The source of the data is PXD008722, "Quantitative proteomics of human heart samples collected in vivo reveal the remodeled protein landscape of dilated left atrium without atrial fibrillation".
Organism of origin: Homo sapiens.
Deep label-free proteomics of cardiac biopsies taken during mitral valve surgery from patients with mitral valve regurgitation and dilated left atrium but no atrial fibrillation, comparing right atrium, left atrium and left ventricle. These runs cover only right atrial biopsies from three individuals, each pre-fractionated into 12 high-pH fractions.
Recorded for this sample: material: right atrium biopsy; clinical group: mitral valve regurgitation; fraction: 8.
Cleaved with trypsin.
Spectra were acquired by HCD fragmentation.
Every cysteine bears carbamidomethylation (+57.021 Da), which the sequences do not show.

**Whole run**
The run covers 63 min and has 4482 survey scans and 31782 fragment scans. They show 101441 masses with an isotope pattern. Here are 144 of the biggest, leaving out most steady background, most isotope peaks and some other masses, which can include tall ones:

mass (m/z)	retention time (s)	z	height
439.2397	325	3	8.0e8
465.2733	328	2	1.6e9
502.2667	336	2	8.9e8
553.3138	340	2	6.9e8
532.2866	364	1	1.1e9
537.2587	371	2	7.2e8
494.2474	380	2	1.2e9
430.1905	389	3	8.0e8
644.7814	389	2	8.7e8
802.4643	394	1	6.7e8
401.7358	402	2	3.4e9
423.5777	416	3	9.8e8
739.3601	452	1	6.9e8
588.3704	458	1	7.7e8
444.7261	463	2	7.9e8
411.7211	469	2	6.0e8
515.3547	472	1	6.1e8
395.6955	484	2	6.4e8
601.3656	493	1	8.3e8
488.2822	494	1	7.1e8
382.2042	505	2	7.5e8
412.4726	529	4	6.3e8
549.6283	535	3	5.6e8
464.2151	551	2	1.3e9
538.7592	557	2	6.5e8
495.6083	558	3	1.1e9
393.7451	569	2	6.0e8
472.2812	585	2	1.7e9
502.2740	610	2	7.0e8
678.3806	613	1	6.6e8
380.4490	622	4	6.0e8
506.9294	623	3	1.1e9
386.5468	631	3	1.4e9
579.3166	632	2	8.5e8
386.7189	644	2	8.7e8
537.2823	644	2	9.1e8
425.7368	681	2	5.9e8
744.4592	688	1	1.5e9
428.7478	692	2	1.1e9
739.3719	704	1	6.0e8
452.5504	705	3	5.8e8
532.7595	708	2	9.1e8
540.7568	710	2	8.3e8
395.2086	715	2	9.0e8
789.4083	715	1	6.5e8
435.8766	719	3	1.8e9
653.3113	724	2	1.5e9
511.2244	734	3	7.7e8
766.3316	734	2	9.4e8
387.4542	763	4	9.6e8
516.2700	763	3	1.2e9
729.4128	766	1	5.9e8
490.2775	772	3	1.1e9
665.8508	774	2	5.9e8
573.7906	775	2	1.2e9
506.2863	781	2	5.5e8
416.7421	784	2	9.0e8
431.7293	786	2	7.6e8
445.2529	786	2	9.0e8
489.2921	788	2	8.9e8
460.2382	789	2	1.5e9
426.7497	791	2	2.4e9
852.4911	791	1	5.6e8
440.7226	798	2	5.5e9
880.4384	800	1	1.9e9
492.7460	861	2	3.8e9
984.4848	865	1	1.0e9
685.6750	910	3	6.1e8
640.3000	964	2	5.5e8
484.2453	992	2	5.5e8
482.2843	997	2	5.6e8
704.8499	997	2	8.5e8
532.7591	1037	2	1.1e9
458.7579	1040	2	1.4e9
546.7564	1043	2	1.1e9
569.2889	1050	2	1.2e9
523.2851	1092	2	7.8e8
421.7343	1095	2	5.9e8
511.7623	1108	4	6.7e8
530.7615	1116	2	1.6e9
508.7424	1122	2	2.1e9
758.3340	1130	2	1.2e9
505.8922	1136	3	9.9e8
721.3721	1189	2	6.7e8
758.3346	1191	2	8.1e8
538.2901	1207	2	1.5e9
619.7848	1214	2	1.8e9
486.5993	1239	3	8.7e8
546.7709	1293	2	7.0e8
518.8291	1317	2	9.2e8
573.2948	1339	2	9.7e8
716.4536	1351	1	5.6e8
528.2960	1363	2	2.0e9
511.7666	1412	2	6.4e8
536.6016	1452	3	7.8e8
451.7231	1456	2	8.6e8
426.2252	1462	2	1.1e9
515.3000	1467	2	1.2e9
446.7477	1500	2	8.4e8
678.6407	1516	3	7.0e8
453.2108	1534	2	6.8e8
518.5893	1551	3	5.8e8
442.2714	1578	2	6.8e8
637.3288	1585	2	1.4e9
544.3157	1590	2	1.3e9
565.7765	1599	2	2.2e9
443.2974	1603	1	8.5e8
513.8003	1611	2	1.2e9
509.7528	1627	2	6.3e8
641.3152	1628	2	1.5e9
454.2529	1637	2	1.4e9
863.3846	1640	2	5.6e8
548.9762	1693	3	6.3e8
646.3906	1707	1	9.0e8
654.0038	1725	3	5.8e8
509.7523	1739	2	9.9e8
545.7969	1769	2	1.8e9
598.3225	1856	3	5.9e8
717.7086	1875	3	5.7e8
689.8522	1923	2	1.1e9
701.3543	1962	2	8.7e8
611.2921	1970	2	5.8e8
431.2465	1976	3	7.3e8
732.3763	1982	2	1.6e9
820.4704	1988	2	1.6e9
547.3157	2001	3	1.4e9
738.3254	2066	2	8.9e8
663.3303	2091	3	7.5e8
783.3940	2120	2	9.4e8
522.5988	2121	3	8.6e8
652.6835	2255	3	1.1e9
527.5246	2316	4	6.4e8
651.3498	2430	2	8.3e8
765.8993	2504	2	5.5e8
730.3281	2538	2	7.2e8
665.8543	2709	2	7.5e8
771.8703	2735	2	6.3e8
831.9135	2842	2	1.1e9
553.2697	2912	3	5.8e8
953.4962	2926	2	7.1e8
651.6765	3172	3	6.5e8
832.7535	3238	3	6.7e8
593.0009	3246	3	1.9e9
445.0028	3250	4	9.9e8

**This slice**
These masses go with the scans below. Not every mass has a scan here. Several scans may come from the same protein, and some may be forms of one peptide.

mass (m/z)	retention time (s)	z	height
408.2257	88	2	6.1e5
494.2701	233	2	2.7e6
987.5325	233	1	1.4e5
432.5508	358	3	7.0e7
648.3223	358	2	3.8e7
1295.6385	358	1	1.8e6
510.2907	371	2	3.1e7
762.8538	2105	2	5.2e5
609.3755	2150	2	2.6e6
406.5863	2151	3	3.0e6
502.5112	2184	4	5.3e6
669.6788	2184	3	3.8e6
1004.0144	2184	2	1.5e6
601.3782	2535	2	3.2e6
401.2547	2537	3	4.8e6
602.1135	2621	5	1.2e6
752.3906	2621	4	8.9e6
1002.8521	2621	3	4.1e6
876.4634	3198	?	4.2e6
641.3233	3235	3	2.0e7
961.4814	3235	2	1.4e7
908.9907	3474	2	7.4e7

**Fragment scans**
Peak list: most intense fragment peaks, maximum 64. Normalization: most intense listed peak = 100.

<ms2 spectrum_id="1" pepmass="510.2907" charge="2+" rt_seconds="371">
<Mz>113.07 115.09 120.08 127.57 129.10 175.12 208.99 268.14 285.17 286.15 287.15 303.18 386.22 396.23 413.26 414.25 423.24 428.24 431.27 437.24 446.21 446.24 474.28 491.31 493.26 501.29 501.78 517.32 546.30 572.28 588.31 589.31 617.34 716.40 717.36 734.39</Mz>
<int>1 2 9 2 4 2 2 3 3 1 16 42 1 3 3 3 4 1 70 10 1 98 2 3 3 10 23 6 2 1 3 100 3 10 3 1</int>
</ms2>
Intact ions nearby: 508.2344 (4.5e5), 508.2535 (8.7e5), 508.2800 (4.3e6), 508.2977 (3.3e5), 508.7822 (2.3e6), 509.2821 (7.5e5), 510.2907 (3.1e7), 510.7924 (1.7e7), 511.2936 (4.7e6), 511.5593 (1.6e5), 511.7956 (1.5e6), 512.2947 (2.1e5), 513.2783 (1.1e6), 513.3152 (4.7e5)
Best match: FRVADQRK, 99%
Peak identities: 120.08 imm(F), 129.10 y1-H2O, 285.17 internal-QR, 286.15 b5-H2O²⁺, 287.15 b2-NH3, 386.22 b3-NH3, 413.26 y3-H2O, 414.25 y3-NH3, 428.24 y7-NH3²⁺, 431.27 y3, 437.24 b7²⁺, 474.28 b4, 501.29 parent-H2O²⁺, 501.78 parent-NH3²⁺, 546.30 y4, 572.28 b5-NH3, 589.31 b5, 617.34 y5, 716.40 y6, 717.36 b6

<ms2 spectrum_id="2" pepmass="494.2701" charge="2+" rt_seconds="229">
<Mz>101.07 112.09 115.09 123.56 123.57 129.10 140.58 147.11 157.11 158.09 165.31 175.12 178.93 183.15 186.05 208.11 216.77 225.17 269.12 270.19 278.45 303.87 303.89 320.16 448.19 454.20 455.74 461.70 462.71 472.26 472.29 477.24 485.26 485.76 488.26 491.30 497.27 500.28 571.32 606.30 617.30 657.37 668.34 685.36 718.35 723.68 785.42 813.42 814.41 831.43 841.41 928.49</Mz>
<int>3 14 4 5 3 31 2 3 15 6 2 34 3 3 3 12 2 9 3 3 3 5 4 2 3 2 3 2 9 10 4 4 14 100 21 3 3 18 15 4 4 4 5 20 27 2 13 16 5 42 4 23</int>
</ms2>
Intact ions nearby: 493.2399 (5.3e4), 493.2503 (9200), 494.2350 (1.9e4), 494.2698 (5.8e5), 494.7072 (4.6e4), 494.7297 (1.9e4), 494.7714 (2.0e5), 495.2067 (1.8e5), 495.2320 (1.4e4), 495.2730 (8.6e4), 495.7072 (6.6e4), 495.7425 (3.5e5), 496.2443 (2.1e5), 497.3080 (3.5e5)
Best match: RLTEANQR, 99%
Peak identities: 101.07 imm(Q), 112.09 imm(R-NH3), 157.11 y1-H2O, 158.09 y1-NH3, 175.12 y1, 270.19 b2, 472.29 a4, 485.26 parent-H2O²⁺, 485.76 parent-NH3²⁺, 488.26 y4, 500.28 b4, 571.32 b5, 617.30 y5, 657.37 a6, 668.34 b6-NH3, 685.36 b6, 718.35 y6, 785.42 a7, 813.42 b7, 814.41 y7-NH3, 831.43 y7

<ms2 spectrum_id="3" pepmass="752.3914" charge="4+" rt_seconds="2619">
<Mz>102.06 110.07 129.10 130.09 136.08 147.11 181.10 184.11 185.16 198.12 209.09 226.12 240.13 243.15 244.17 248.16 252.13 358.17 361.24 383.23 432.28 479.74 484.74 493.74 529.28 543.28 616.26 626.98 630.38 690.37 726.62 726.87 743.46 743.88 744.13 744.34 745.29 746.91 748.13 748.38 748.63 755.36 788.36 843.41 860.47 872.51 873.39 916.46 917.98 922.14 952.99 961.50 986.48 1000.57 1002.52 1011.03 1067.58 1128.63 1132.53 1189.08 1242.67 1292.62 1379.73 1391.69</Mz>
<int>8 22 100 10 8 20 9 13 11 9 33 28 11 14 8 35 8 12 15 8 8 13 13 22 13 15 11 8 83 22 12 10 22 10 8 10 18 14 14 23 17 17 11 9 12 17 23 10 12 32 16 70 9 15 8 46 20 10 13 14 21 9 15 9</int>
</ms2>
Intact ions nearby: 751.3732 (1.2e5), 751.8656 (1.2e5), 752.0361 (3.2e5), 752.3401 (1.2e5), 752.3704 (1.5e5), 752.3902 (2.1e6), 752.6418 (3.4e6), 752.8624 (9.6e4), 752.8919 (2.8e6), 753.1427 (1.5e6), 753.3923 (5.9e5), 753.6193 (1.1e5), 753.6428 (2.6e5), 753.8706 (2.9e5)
Best match: NKDEEEKLVSN(deam)NILHNQQELPTALTK, 90%; or NKDEEEKLVSNN(deam)ILHNQQELPTALTK, 10%
Peak identities for the leading candidate: 102.06 imm(E), 110.07 imm(H), 129.10 y1-H2O, 130.09 y1-NH3, 147.11 y1, 226.12 b2-NH3, 243.15 b2, 248.16 y2, 358.17 b3, 361.24 y3, 383.23 internal-LPTA, 432.28 y4, 484.74 b8-H2O²⁺, 493.74 b8²⁺, 543.28 b9²⁺, 616.26 b5, 626.98 b16³⁺, 630.38 y6, 690.37 y12²⁺, 743.46 y7, 745.29 b6, 746.91 y13²⁺, 748.13 parent-NH3⁴⁺, 748.38 parent-NH3⁴⁺+i, 748.63 parent-NH3⁴⁺+2i, 755.36 b19³⁺, 860.47 y15²⁺, 872.51 y8, 873.39 b7, 917.98 y16²⁺, 922.14 y24³⁺, 952.99 y17-NH3²⁺, 961.50 y17²⁺, 986.48 b8, 1000.57 y9, 1002.52 y18-NH3²⁺, 1011.03 y18²⁺, 1067.58 y19²⁺, 1128.63 y10, 1132.53 b19²⁺, 1189.08 b20²⁺, 1242.67 y11, 1379.73 y12

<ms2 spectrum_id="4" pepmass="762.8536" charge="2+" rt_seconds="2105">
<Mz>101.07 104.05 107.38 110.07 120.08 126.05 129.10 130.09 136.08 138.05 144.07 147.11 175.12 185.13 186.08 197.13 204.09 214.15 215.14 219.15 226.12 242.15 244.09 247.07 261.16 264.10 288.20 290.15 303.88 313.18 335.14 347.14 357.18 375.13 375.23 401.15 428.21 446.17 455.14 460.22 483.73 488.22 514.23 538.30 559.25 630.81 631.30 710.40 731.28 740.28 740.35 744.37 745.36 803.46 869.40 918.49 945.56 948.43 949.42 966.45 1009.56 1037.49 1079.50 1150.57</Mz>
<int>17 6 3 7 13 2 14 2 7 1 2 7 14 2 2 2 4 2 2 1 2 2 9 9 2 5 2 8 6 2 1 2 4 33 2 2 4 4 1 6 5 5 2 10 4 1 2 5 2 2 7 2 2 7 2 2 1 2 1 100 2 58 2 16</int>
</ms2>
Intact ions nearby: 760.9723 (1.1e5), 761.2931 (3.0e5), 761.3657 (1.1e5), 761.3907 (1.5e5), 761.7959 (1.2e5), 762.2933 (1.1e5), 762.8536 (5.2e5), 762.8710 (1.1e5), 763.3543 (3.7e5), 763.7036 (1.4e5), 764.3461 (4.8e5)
Best match: MDQIAPESDYSLR, 99%
Peak identities: 101.07 imm(Q), 104.05 imm(M), 136.08 imm(Y), 175.12 y1, 185.13 internal-IA, 214.15 internal-QI-CO, 242.15 internal-QI, 244.09 internal-DQ, 247.07 b2, 288.20 y2, 313.18 internal-QIA, 347.14 a3, 357.18 internal-DQI, 375.13 b3, 375.23 y3, 428.21 internal-DQIA, 460.22 a4, 483.73 y8²⁺, 488.22 b4, 538.30 y4, 559.25 b5, 630.81 y11-H2O²⁺, 631.30 y11-NH3²⁺, 869.40 y7, 948.43 y8-H2O, 949.42 y8-NH3, 966.45 y8, 1037.49 y9, 1150.57 y10

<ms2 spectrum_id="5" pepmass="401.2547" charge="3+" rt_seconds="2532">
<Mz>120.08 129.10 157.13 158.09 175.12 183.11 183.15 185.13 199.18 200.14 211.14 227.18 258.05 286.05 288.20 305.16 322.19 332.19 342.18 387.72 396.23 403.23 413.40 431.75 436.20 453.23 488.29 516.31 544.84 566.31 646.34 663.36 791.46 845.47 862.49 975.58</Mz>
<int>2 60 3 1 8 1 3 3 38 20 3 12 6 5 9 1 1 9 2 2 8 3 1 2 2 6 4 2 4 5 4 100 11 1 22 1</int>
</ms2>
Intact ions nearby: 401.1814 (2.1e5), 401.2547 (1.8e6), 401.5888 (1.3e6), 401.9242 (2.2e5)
Best match: ILIAKPIMFR, 99%
Peak identities: 120.08 imm(F), 157.13 internal-IA-CO, 158.09 y1-NH3, 175.12 y1, 183.15 internal-PI-CO, 185.13 internal-IA, 199.18 a2, 200.14 internal-AK, 211.14 internal-PI, 227.18 b2, 305.16 y2-NH3, 322.19 y2, 332.19 y5²⁺, 342.18 internal-PIM, 387.72 y6-NH3²⁺, 396.23 y6²⁺, 431.75 y7²⁺, 436.20 y3-NH3, 453.23 y3, 488.29 y8²⁺, 544.84 y9²⁺, 566.31 y4, 646.34 y5-NH3, 663.36 y5, 791.46 y6, 845.47 y7-NH3, 862.49 y7, 975.58 y8

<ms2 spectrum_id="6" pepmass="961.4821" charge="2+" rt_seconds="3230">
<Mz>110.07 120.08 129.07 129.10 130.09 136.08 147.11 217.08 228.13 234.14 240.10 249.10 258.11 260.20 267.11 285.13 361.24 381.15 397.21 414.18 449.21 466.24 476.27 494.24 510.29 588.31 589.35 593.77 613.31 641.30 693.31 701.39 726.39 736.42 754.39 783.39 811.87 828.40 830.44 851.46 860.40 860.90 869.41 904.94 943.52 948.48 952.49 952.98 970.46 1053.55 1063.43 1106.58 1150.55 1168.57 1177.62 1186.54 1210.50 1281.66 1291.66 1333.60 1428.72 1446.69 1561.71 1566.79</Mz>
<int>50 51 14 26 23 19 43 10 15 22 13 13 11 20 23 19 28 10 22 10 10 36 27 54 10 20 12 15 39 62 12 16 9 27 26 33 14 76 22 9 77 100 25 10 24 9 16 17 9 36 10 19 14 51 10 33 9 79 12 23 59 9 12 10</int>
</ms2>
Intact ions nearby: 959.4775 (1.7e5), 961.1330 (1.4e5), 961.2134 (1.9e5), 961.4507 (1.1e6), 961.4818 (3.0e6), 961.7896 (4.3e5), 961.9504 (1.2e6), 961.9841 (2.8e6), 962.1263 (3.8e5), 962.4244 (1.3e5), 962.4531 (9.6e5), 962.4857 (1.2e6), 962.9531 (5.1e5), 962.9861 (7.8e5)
Best match: LNEHFLN(deam)TTDFLDTIK, 99%
Peak identities: 110.07 imm(H), 120.08 imm(F), 129.10 y1-H2O, 130.09 y1-NH3, 147.11 y1, 217.08 internal-N(deam)T, 228.13 b2, 249.10 internal-EH-H2O, 260.20 y2, 267.11 internal-EH, 285.13 internal-HF, 361.24 y3, 381.15 internal-NEH, 414.18 internal-EHF, 466.24 a4, 476.27 y4, 494.24 b4, 589.35 y5, 593.77 b10²⁺, 613.31 a5, 641.30 b5, 726.39 a6, 736.42 y6, 754.39 b6, 783.39 y13²⁺, 869.41 b7, 904.94 y15²⁺, 952.49 y8, 970.46 b8, 1053.55 y9, 1168.57 y10, 1186.54 b10, 1281.66 y11, 1333.60 b11, 1428.72 y12, 1446.69 b12, 1561.71 b13

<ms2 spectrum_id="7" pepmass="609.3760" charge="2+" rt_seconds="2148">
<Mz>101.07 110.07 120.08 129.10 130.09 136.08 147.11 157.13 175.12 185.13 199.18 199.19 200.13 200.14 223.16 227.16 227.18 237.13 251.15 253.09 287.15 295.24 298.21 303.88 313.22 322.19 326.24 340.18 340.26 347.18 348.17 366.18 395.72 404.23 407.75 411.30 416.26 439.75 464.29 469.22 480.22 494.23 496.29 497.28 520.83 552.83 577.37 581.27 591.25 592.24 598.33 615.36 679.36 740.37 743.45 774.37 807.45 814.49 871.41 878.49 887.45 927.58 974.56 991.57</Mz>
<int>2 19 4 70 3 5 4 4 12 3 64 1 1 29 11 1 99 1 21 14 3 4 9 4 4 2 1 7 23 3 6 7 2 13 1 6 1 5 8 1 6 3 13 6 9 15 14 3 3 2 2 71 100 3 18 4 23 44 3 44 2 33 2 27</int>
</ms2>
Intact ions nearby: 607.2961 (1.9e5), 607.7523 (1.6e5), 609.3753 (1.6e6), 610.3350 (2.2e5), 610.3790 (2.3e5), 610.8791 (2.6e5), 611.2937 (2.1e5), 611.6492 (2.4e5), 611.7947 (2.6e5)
Relative to scan 5, this peptide measures about 16.00 Da heavier. The peaks in common include that scan's b2, y1 and y2. Shifted by that mass, divided by the ion's charge: that scan's y3 to 469.22, y5 to 679.36, y5²⁺ to 340.18, y6 to 807.45, y6²⁺ to 404.23.
Best match: ILIAKPIM(ox)FR, 99%
Peak identities: 120.08 imm(F), 157.13 internal-IA-CO, 175.12 y1, 185.13 internal-IA, 199.18 a2, 200.14 internal-AK, 227.18 b2, 298.21 internal-LIA, 313.22 internal-IAK, 322.19 y2, 340.18 y5²⁺, 340.26 b3, 395.72 y6-NH3²⁺, 404.23 y6²⁺, 407.75 y7-CH4SO²⁺, 411.30 b4, 439.75 y7²⁺, 464.29 y8-CH4SO²⁺, 469.22 y3, 496.29 y8²⁺, 520.83 y9-CH4SO²⁺, 552.83 y9²⁺, 577.37 parent-CH4SO²⁺, 615.36 y5-CH4SO, 679.36 y5, 743.45 y6-CH4SO, 807.45 y6, 814.49 y7-CH4SO, 878.49 y7, 927.58 y8-CH4SO, 991.57 y8

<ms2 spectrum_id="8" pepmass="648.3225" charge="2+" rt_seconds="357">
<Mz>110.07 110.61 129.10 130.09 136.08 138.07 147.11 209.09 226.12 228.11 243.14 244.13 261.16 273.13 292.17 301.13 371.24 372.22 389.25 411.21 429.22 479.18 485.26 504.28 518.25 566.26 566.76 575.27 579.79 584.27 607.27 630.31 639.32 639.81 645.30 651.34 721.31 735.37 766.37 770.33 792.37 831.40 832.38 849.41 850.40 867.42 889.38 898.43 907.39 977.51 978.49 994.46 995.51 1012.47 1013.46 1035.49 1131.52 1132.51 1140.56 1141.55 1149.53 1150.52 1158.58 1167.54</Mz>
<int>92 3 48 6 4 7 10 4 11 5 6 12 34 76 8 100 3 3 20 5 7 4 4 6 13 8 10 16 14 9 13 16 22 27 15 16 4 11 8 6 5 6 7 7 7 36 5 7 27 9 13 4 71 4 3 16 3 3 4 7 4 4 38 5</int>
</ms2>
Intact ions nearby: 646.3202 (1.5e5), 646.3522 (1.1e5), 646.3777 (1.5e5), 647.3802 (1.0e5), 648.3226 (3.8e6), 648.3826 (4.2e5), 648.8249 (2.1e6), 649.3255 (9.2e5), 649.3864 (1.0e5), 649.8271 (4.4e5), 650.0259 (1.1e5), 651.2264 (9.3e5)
Best match: HYKTDFDKNK, 99%
Peak identities: 110.07 imm(H), 129.10 y1-H2O, 130.09 y1-NH3, 136.08 imm(Y), 147.11 y1, 243.14 y2-H2O, 244.13 y2-NH3, 261.16 y2, 273.13 a2, 292.17 internal-YK, 301.13 b2, 371.24 y3-H2O, 372.22 y3-NH3, 389.25 y3, 411.21 b3-H2O, 429.22 b3, 479.18 internal-TDFD, 504.28 y4, 518.25 b8²⁺, 566.26 b9-H2O²⁺, 566.76 b9-NH3²⁺, 575.27 b9²⁺, 579.79 y9²⁺, 639.32 parent-H2O²⁺, 639.81 parent-NH3²⁺, 645.30 b5, 651.34 y5, 766.37 y6, 792.37 b6, 849.41 y7-H2O, 850.40 y7-NH3, 867.42 y7, 889.38 b7-H2O, 907.39 b7, 977.51 y8-H2O, 978.49 y8-NH3, 995.51 y8, 1035.49 b8, 1131.52 b9-H2O, 1132.51 b9-NH3, 1140.56 y9-H2O, 1141.55 y9-NH3, 1149.53 b9, 1158.58 y9

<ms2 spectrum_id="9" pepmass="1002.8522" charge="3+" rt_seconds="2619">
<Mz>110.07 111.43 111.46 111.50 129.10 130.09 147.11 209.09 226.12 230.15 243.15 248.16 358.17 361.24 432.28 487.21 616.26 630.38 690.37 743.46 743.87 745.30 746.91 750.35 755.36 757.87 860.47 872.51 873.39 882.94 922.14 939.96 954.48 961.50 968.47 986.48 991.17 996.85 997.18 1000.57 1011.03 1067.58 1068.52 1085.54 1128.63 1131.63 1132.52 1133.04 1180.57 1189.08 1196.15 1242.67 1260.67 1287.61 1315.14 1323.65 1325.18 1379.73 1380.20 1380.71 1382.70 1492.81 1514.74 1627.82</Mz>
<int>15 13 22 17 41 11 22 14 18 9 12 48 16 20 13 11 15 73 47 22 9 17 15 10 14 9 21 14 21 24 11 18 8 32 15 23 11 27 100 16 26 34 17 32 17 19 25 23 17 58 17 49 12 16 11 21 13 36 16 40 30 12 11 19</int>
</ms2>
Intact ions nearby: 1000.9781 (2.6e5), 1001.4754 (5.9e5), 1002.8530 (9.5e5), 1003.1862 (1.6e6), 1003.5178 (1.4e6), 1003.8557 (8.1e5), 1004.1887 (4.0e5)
The same neutral mass as scan 3, at another charge and at about the same time. Shared peaks include that scan's y12, y12²⁺, y13²⁺, y15²⁺, y17²⁺, y18²⁺, y19²⁺ and y24³⁺.
Best match: NKDEEEKLVSN(deam)NILHNQQELPTALTK, 98%
Peak identities: 110.07 imm(H), 129.10 y1-H2O, 130.09 y1-NH3, 147.11 y1, 226.12 b2-NH3, 230.15 y2-H2O, 243.15 b2, 248.16 y2, 358.17 b3, 361.24 y3, 432.28 y4, 487.21 b4, 616.26 b5, 630.38 y6, 690.37 y12²⁺, 743.46 y7, 745.30 b6, 746.91 y13²⁺, 757.87 b13²⁺, 860.47 y15²⁺, 872.51 y8, 873.39 b7, 882.94 b15²⁺, 922.14 y24³⁺, 939.96 b16²⁺, 961.50 y17²⁺, 968.47 b8-H2O, 986.48 b8, 996.85 parent-H2O³⁺, 997.18 parent-NH3³⁺, 1000.57 y9, 1011.03 y18²⁺, 1067.58 y19²⁺, 1068.52 b9-NH3, 1085.54 b9, 1128.63 y10, 1131.63 y20²⁺, 1180.57 b20-NH3²⁺, 1189.08 b20²⁺, 1196.15 y21²⁺, 1242.67 y11, 1260.67 y22²⁺, 1287.61 b11, 1315.14 b23-NH3²⁺, 1323.65 b23²⁺, 1325.18 y23²⁺, 1379.73 y12, 1380.20 b24²⁺, 1380.71 b24²⁺+i, 1382.70 y24²⁺, 1492.81 y13, 1514.74 b13, 1627.82 b14

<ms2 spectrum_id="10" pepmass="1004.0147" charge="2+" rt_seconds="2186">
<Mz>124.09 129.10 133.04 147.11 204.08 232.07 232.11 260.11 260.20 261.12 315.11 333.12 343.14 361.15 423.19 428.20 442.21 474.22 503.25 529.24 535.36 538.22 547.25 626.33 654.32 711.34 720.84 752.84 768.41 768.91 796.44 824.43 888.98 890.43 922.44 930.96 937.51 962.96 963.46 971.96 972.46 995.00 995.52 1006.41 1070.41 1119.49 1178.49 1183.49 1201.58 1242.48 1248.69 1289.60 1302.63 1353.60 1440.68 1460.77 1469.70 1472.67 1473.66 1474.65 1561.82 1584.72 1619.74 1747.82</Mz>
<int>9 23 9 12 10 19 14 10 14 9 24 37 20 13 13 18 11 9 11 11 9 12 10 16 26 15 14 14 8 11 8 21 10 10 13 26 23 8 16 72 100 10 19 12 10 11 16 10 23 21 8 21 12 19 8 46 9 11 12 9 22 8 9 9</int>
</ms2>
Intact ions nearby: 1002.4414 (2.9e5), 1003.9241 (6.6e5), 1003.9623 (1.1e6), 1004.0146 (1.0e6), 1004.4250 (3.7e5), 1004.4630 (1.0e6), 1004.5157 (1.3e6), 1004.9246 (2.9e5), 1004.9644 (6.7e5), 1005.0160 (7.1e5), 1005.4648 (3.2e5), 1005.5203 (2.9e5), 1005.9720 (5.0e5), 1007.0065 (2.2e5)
Best match: CATITPDEARVEEFKLK, 99%
Peak identities: 129.10 y1-H2O, 133.04 a1, 147.11 y1, 204.08 a2, 232.07 b2, 260.20 y2, 315.11 b3-H2O, 333.12 b3, 428.20 b4-H2O, 529.24 b5-H2O, 535.36 y4, 547.25 b5, 922.44 b16-NH3²⁺, 930.96 b16²⁺, 1248.69 y10, 1460.77 y12, 1472.67 b13, 1473.66 b13+i, 1561.82 y13, 1619.74 b14, 1747.82 b15

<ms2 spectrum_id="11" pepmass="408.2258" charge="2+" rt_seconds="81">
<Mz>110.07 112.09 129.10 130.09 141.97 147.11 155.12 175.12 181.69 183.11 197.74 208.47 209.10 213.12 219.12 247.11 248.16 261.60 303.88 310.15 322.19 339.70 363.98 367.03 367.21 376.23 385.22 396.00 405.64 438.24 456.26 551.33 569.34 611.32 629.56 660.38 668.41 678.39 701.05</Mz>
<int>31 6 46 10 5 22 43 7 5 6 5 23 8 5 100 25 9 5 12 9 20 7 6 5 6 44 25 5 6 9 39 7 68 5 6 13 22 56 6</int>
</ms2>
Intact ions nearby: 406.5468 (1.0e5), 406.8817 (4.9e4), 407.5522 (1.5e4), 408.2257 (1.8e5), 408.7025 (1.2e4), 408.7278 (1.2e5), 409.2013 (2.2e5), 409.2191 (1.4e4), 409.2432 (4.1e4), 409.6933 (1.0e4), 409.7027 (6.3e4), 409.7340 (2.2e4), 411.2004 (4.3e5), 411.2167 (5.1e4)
Best match: M(ox)VIAHTK, 99%
Peak identities: 110.07 imm(H), 129.10 y1-H2O, 130.09 y1-NH3, 147.11 y1, 183.11 b2-CH4SO, 209.10 internal-AH, 219.12 a2, 247.11 b2, 248.16 y2, 310.15 internal-AHT, 322.19 internal-IAH, 367.21 y3-H2O, 376.23 parent-CH4SO²⁺, 385.22 y3, 438.24 y4-H2O, 456.26 y4, 551.33 y5-H2O, 569.34 y5, 668.41 y6

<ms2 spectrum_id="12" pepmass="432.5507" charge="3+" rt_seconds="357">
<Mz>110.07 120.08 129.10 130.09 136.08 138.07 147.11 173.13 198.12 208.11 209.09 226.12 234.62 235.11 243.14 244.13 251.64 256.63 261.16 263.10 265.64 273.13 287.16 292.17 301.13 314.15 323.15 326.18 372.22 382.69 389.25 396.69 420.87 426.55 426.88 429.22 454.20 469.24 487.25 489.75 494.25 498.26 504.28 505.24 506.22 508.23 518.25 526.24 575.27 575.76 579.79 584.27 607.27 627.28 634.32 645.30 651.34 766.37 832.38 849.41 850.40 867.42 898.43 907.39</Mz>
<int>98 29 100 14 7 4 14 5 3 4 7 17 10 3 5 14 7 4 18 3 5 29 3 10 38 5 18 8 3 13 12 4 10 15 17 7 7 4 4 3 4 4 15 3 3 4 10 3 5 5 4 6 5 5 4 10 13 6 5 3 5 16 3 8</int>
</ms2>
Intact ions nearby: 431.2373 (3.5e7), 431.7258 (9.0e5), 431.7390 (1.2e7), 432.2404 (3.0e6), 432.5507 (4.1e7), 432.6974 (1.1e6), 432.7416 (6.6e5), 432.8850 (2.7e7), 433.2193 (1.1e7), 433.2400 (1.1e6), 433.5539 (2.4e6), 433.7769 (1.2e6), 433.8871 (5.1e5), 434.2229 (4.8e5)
Same neutral mass as scan 8, at another charge and at about the same time. The peaks in common include scan 8's y1, y2, y3, y4, y5, y6, y7 and y9²⁺.
Best match: HYKTDFDKNK, 99%
Peak identities: 110.07 imm(H), 120.08 imm(F), 129.10 y1-H2O, 130.09 y1-NH3, 136.08 imm(Y), 147.11 y1, 235.11 internal-DF-CO, 243.14 y2-H2O, 244.13 y2-NH3, 256.63 b4-H2O²⁺, 261.16 y2, 263.10 internal-DF, 265.64 b4²⁺, 273.13 a2, 292.17 internal-YK, 301.13 b2, 314.15 b5-H2O²⁺, 323.15 b5²⁺, 326.18 y5²⁺, 372.22 y3-NH3, 389.25 y3, 396.69 b6²⁺, 426.55 parent-H2O³⁺, 426.88 parent-NH3³⁺, 429.22 b3, 454.20 b7²⁺, 487.25 y4-NH3, 489.75 y8-NH3²⁺, 498.26 y8²⁺, 504.28 y4, 505.24 internal-FDKN, 506.22 internal-DFDK, 518.25 b8²⁺, 575.27 b9²⁺, 579.79 y9²⁺, 627.28 b5-H2O, 634.32 y5-NH3, 645.30 b5, 651.34 y5, 766.37 y6, 849.41 y7-H2O, 850.40 y7-NH3, 867.42 y7, 907.39 b7

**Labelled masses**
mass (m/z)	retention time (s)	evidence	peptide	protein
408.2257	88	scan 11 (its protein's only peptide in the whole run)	M(ox)VIAHTK	GUSB (rests on one peptide)
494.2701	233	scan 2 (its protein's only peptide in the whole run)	RLTEANQR	GEMIN5 (rests on one peptide)
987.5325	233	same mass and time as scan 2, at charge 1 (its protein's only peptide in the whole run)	RLTEANQR	GEMIN5 (rests on one peptide)
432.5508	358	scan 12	HYKTDFDKNK	IDH2
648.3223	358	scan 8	HYKTDFDKNK	IDH2
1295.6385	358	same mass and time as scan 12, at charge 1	HYKTDFDKNK	IDH2
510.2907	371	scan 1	FRVADQRK	COX6C
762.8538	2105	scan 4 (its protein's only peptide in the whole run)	MDQIAPESDYSLR	MORC3 (rests on one peptide)
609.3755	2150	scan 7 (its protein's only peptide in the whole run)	ILIAKPIM(ox)FR	G3BP2 (rests on one peptide)
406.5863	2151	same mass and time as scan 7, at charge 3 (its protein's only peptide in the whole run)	ILIAKPIM(ox)FR	G3BP2 (rests on one peptide)
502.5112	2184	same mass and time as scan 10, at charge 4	CATITPDEARVEEFKLK	IDH2
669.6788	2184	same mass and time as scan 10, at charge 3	CATITPDEARVEEFKLK	IDH2
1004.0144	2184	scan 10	CATITPDEARVEEFKLK	IDH2
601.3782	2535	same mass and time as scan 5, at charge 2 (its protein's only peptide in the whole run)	ILIAKPIMFR	G3BP2 (rests on one peptide)
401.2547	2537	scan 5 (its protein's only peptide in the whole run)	ILIAKPIMFR	G3BP2 (rests on one peptide)
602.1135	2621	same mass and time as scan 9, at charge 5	NKDEEEKLVSN(deam)NILHNQQELPTALTK	RTN4
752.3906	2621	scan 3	NKDEEEKLVSN(deam)NILHNQQELPTALTK (site uncertain)	RTN4
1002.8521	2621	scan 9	NKDEEEKLVSN(deam)NILHNQQELPTALTK	RTN4
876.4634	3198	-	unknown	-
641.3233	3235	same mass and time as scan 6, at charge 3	LNEHFLN(deam)TTDFLDTIK	IDH2
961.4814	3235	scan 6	LNEHFLN(deam)TTDFLDTIK	IDH2
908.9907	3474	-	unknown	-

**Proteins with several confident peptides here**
- Scans 6, 8, 10 and 12: 3 peptides of Isocitrate dehydrogenase [NADP], mitochondrial (IDH2, P48735). These scans cover residues 113-129, 273-282 and 427-442 of its 452 residues.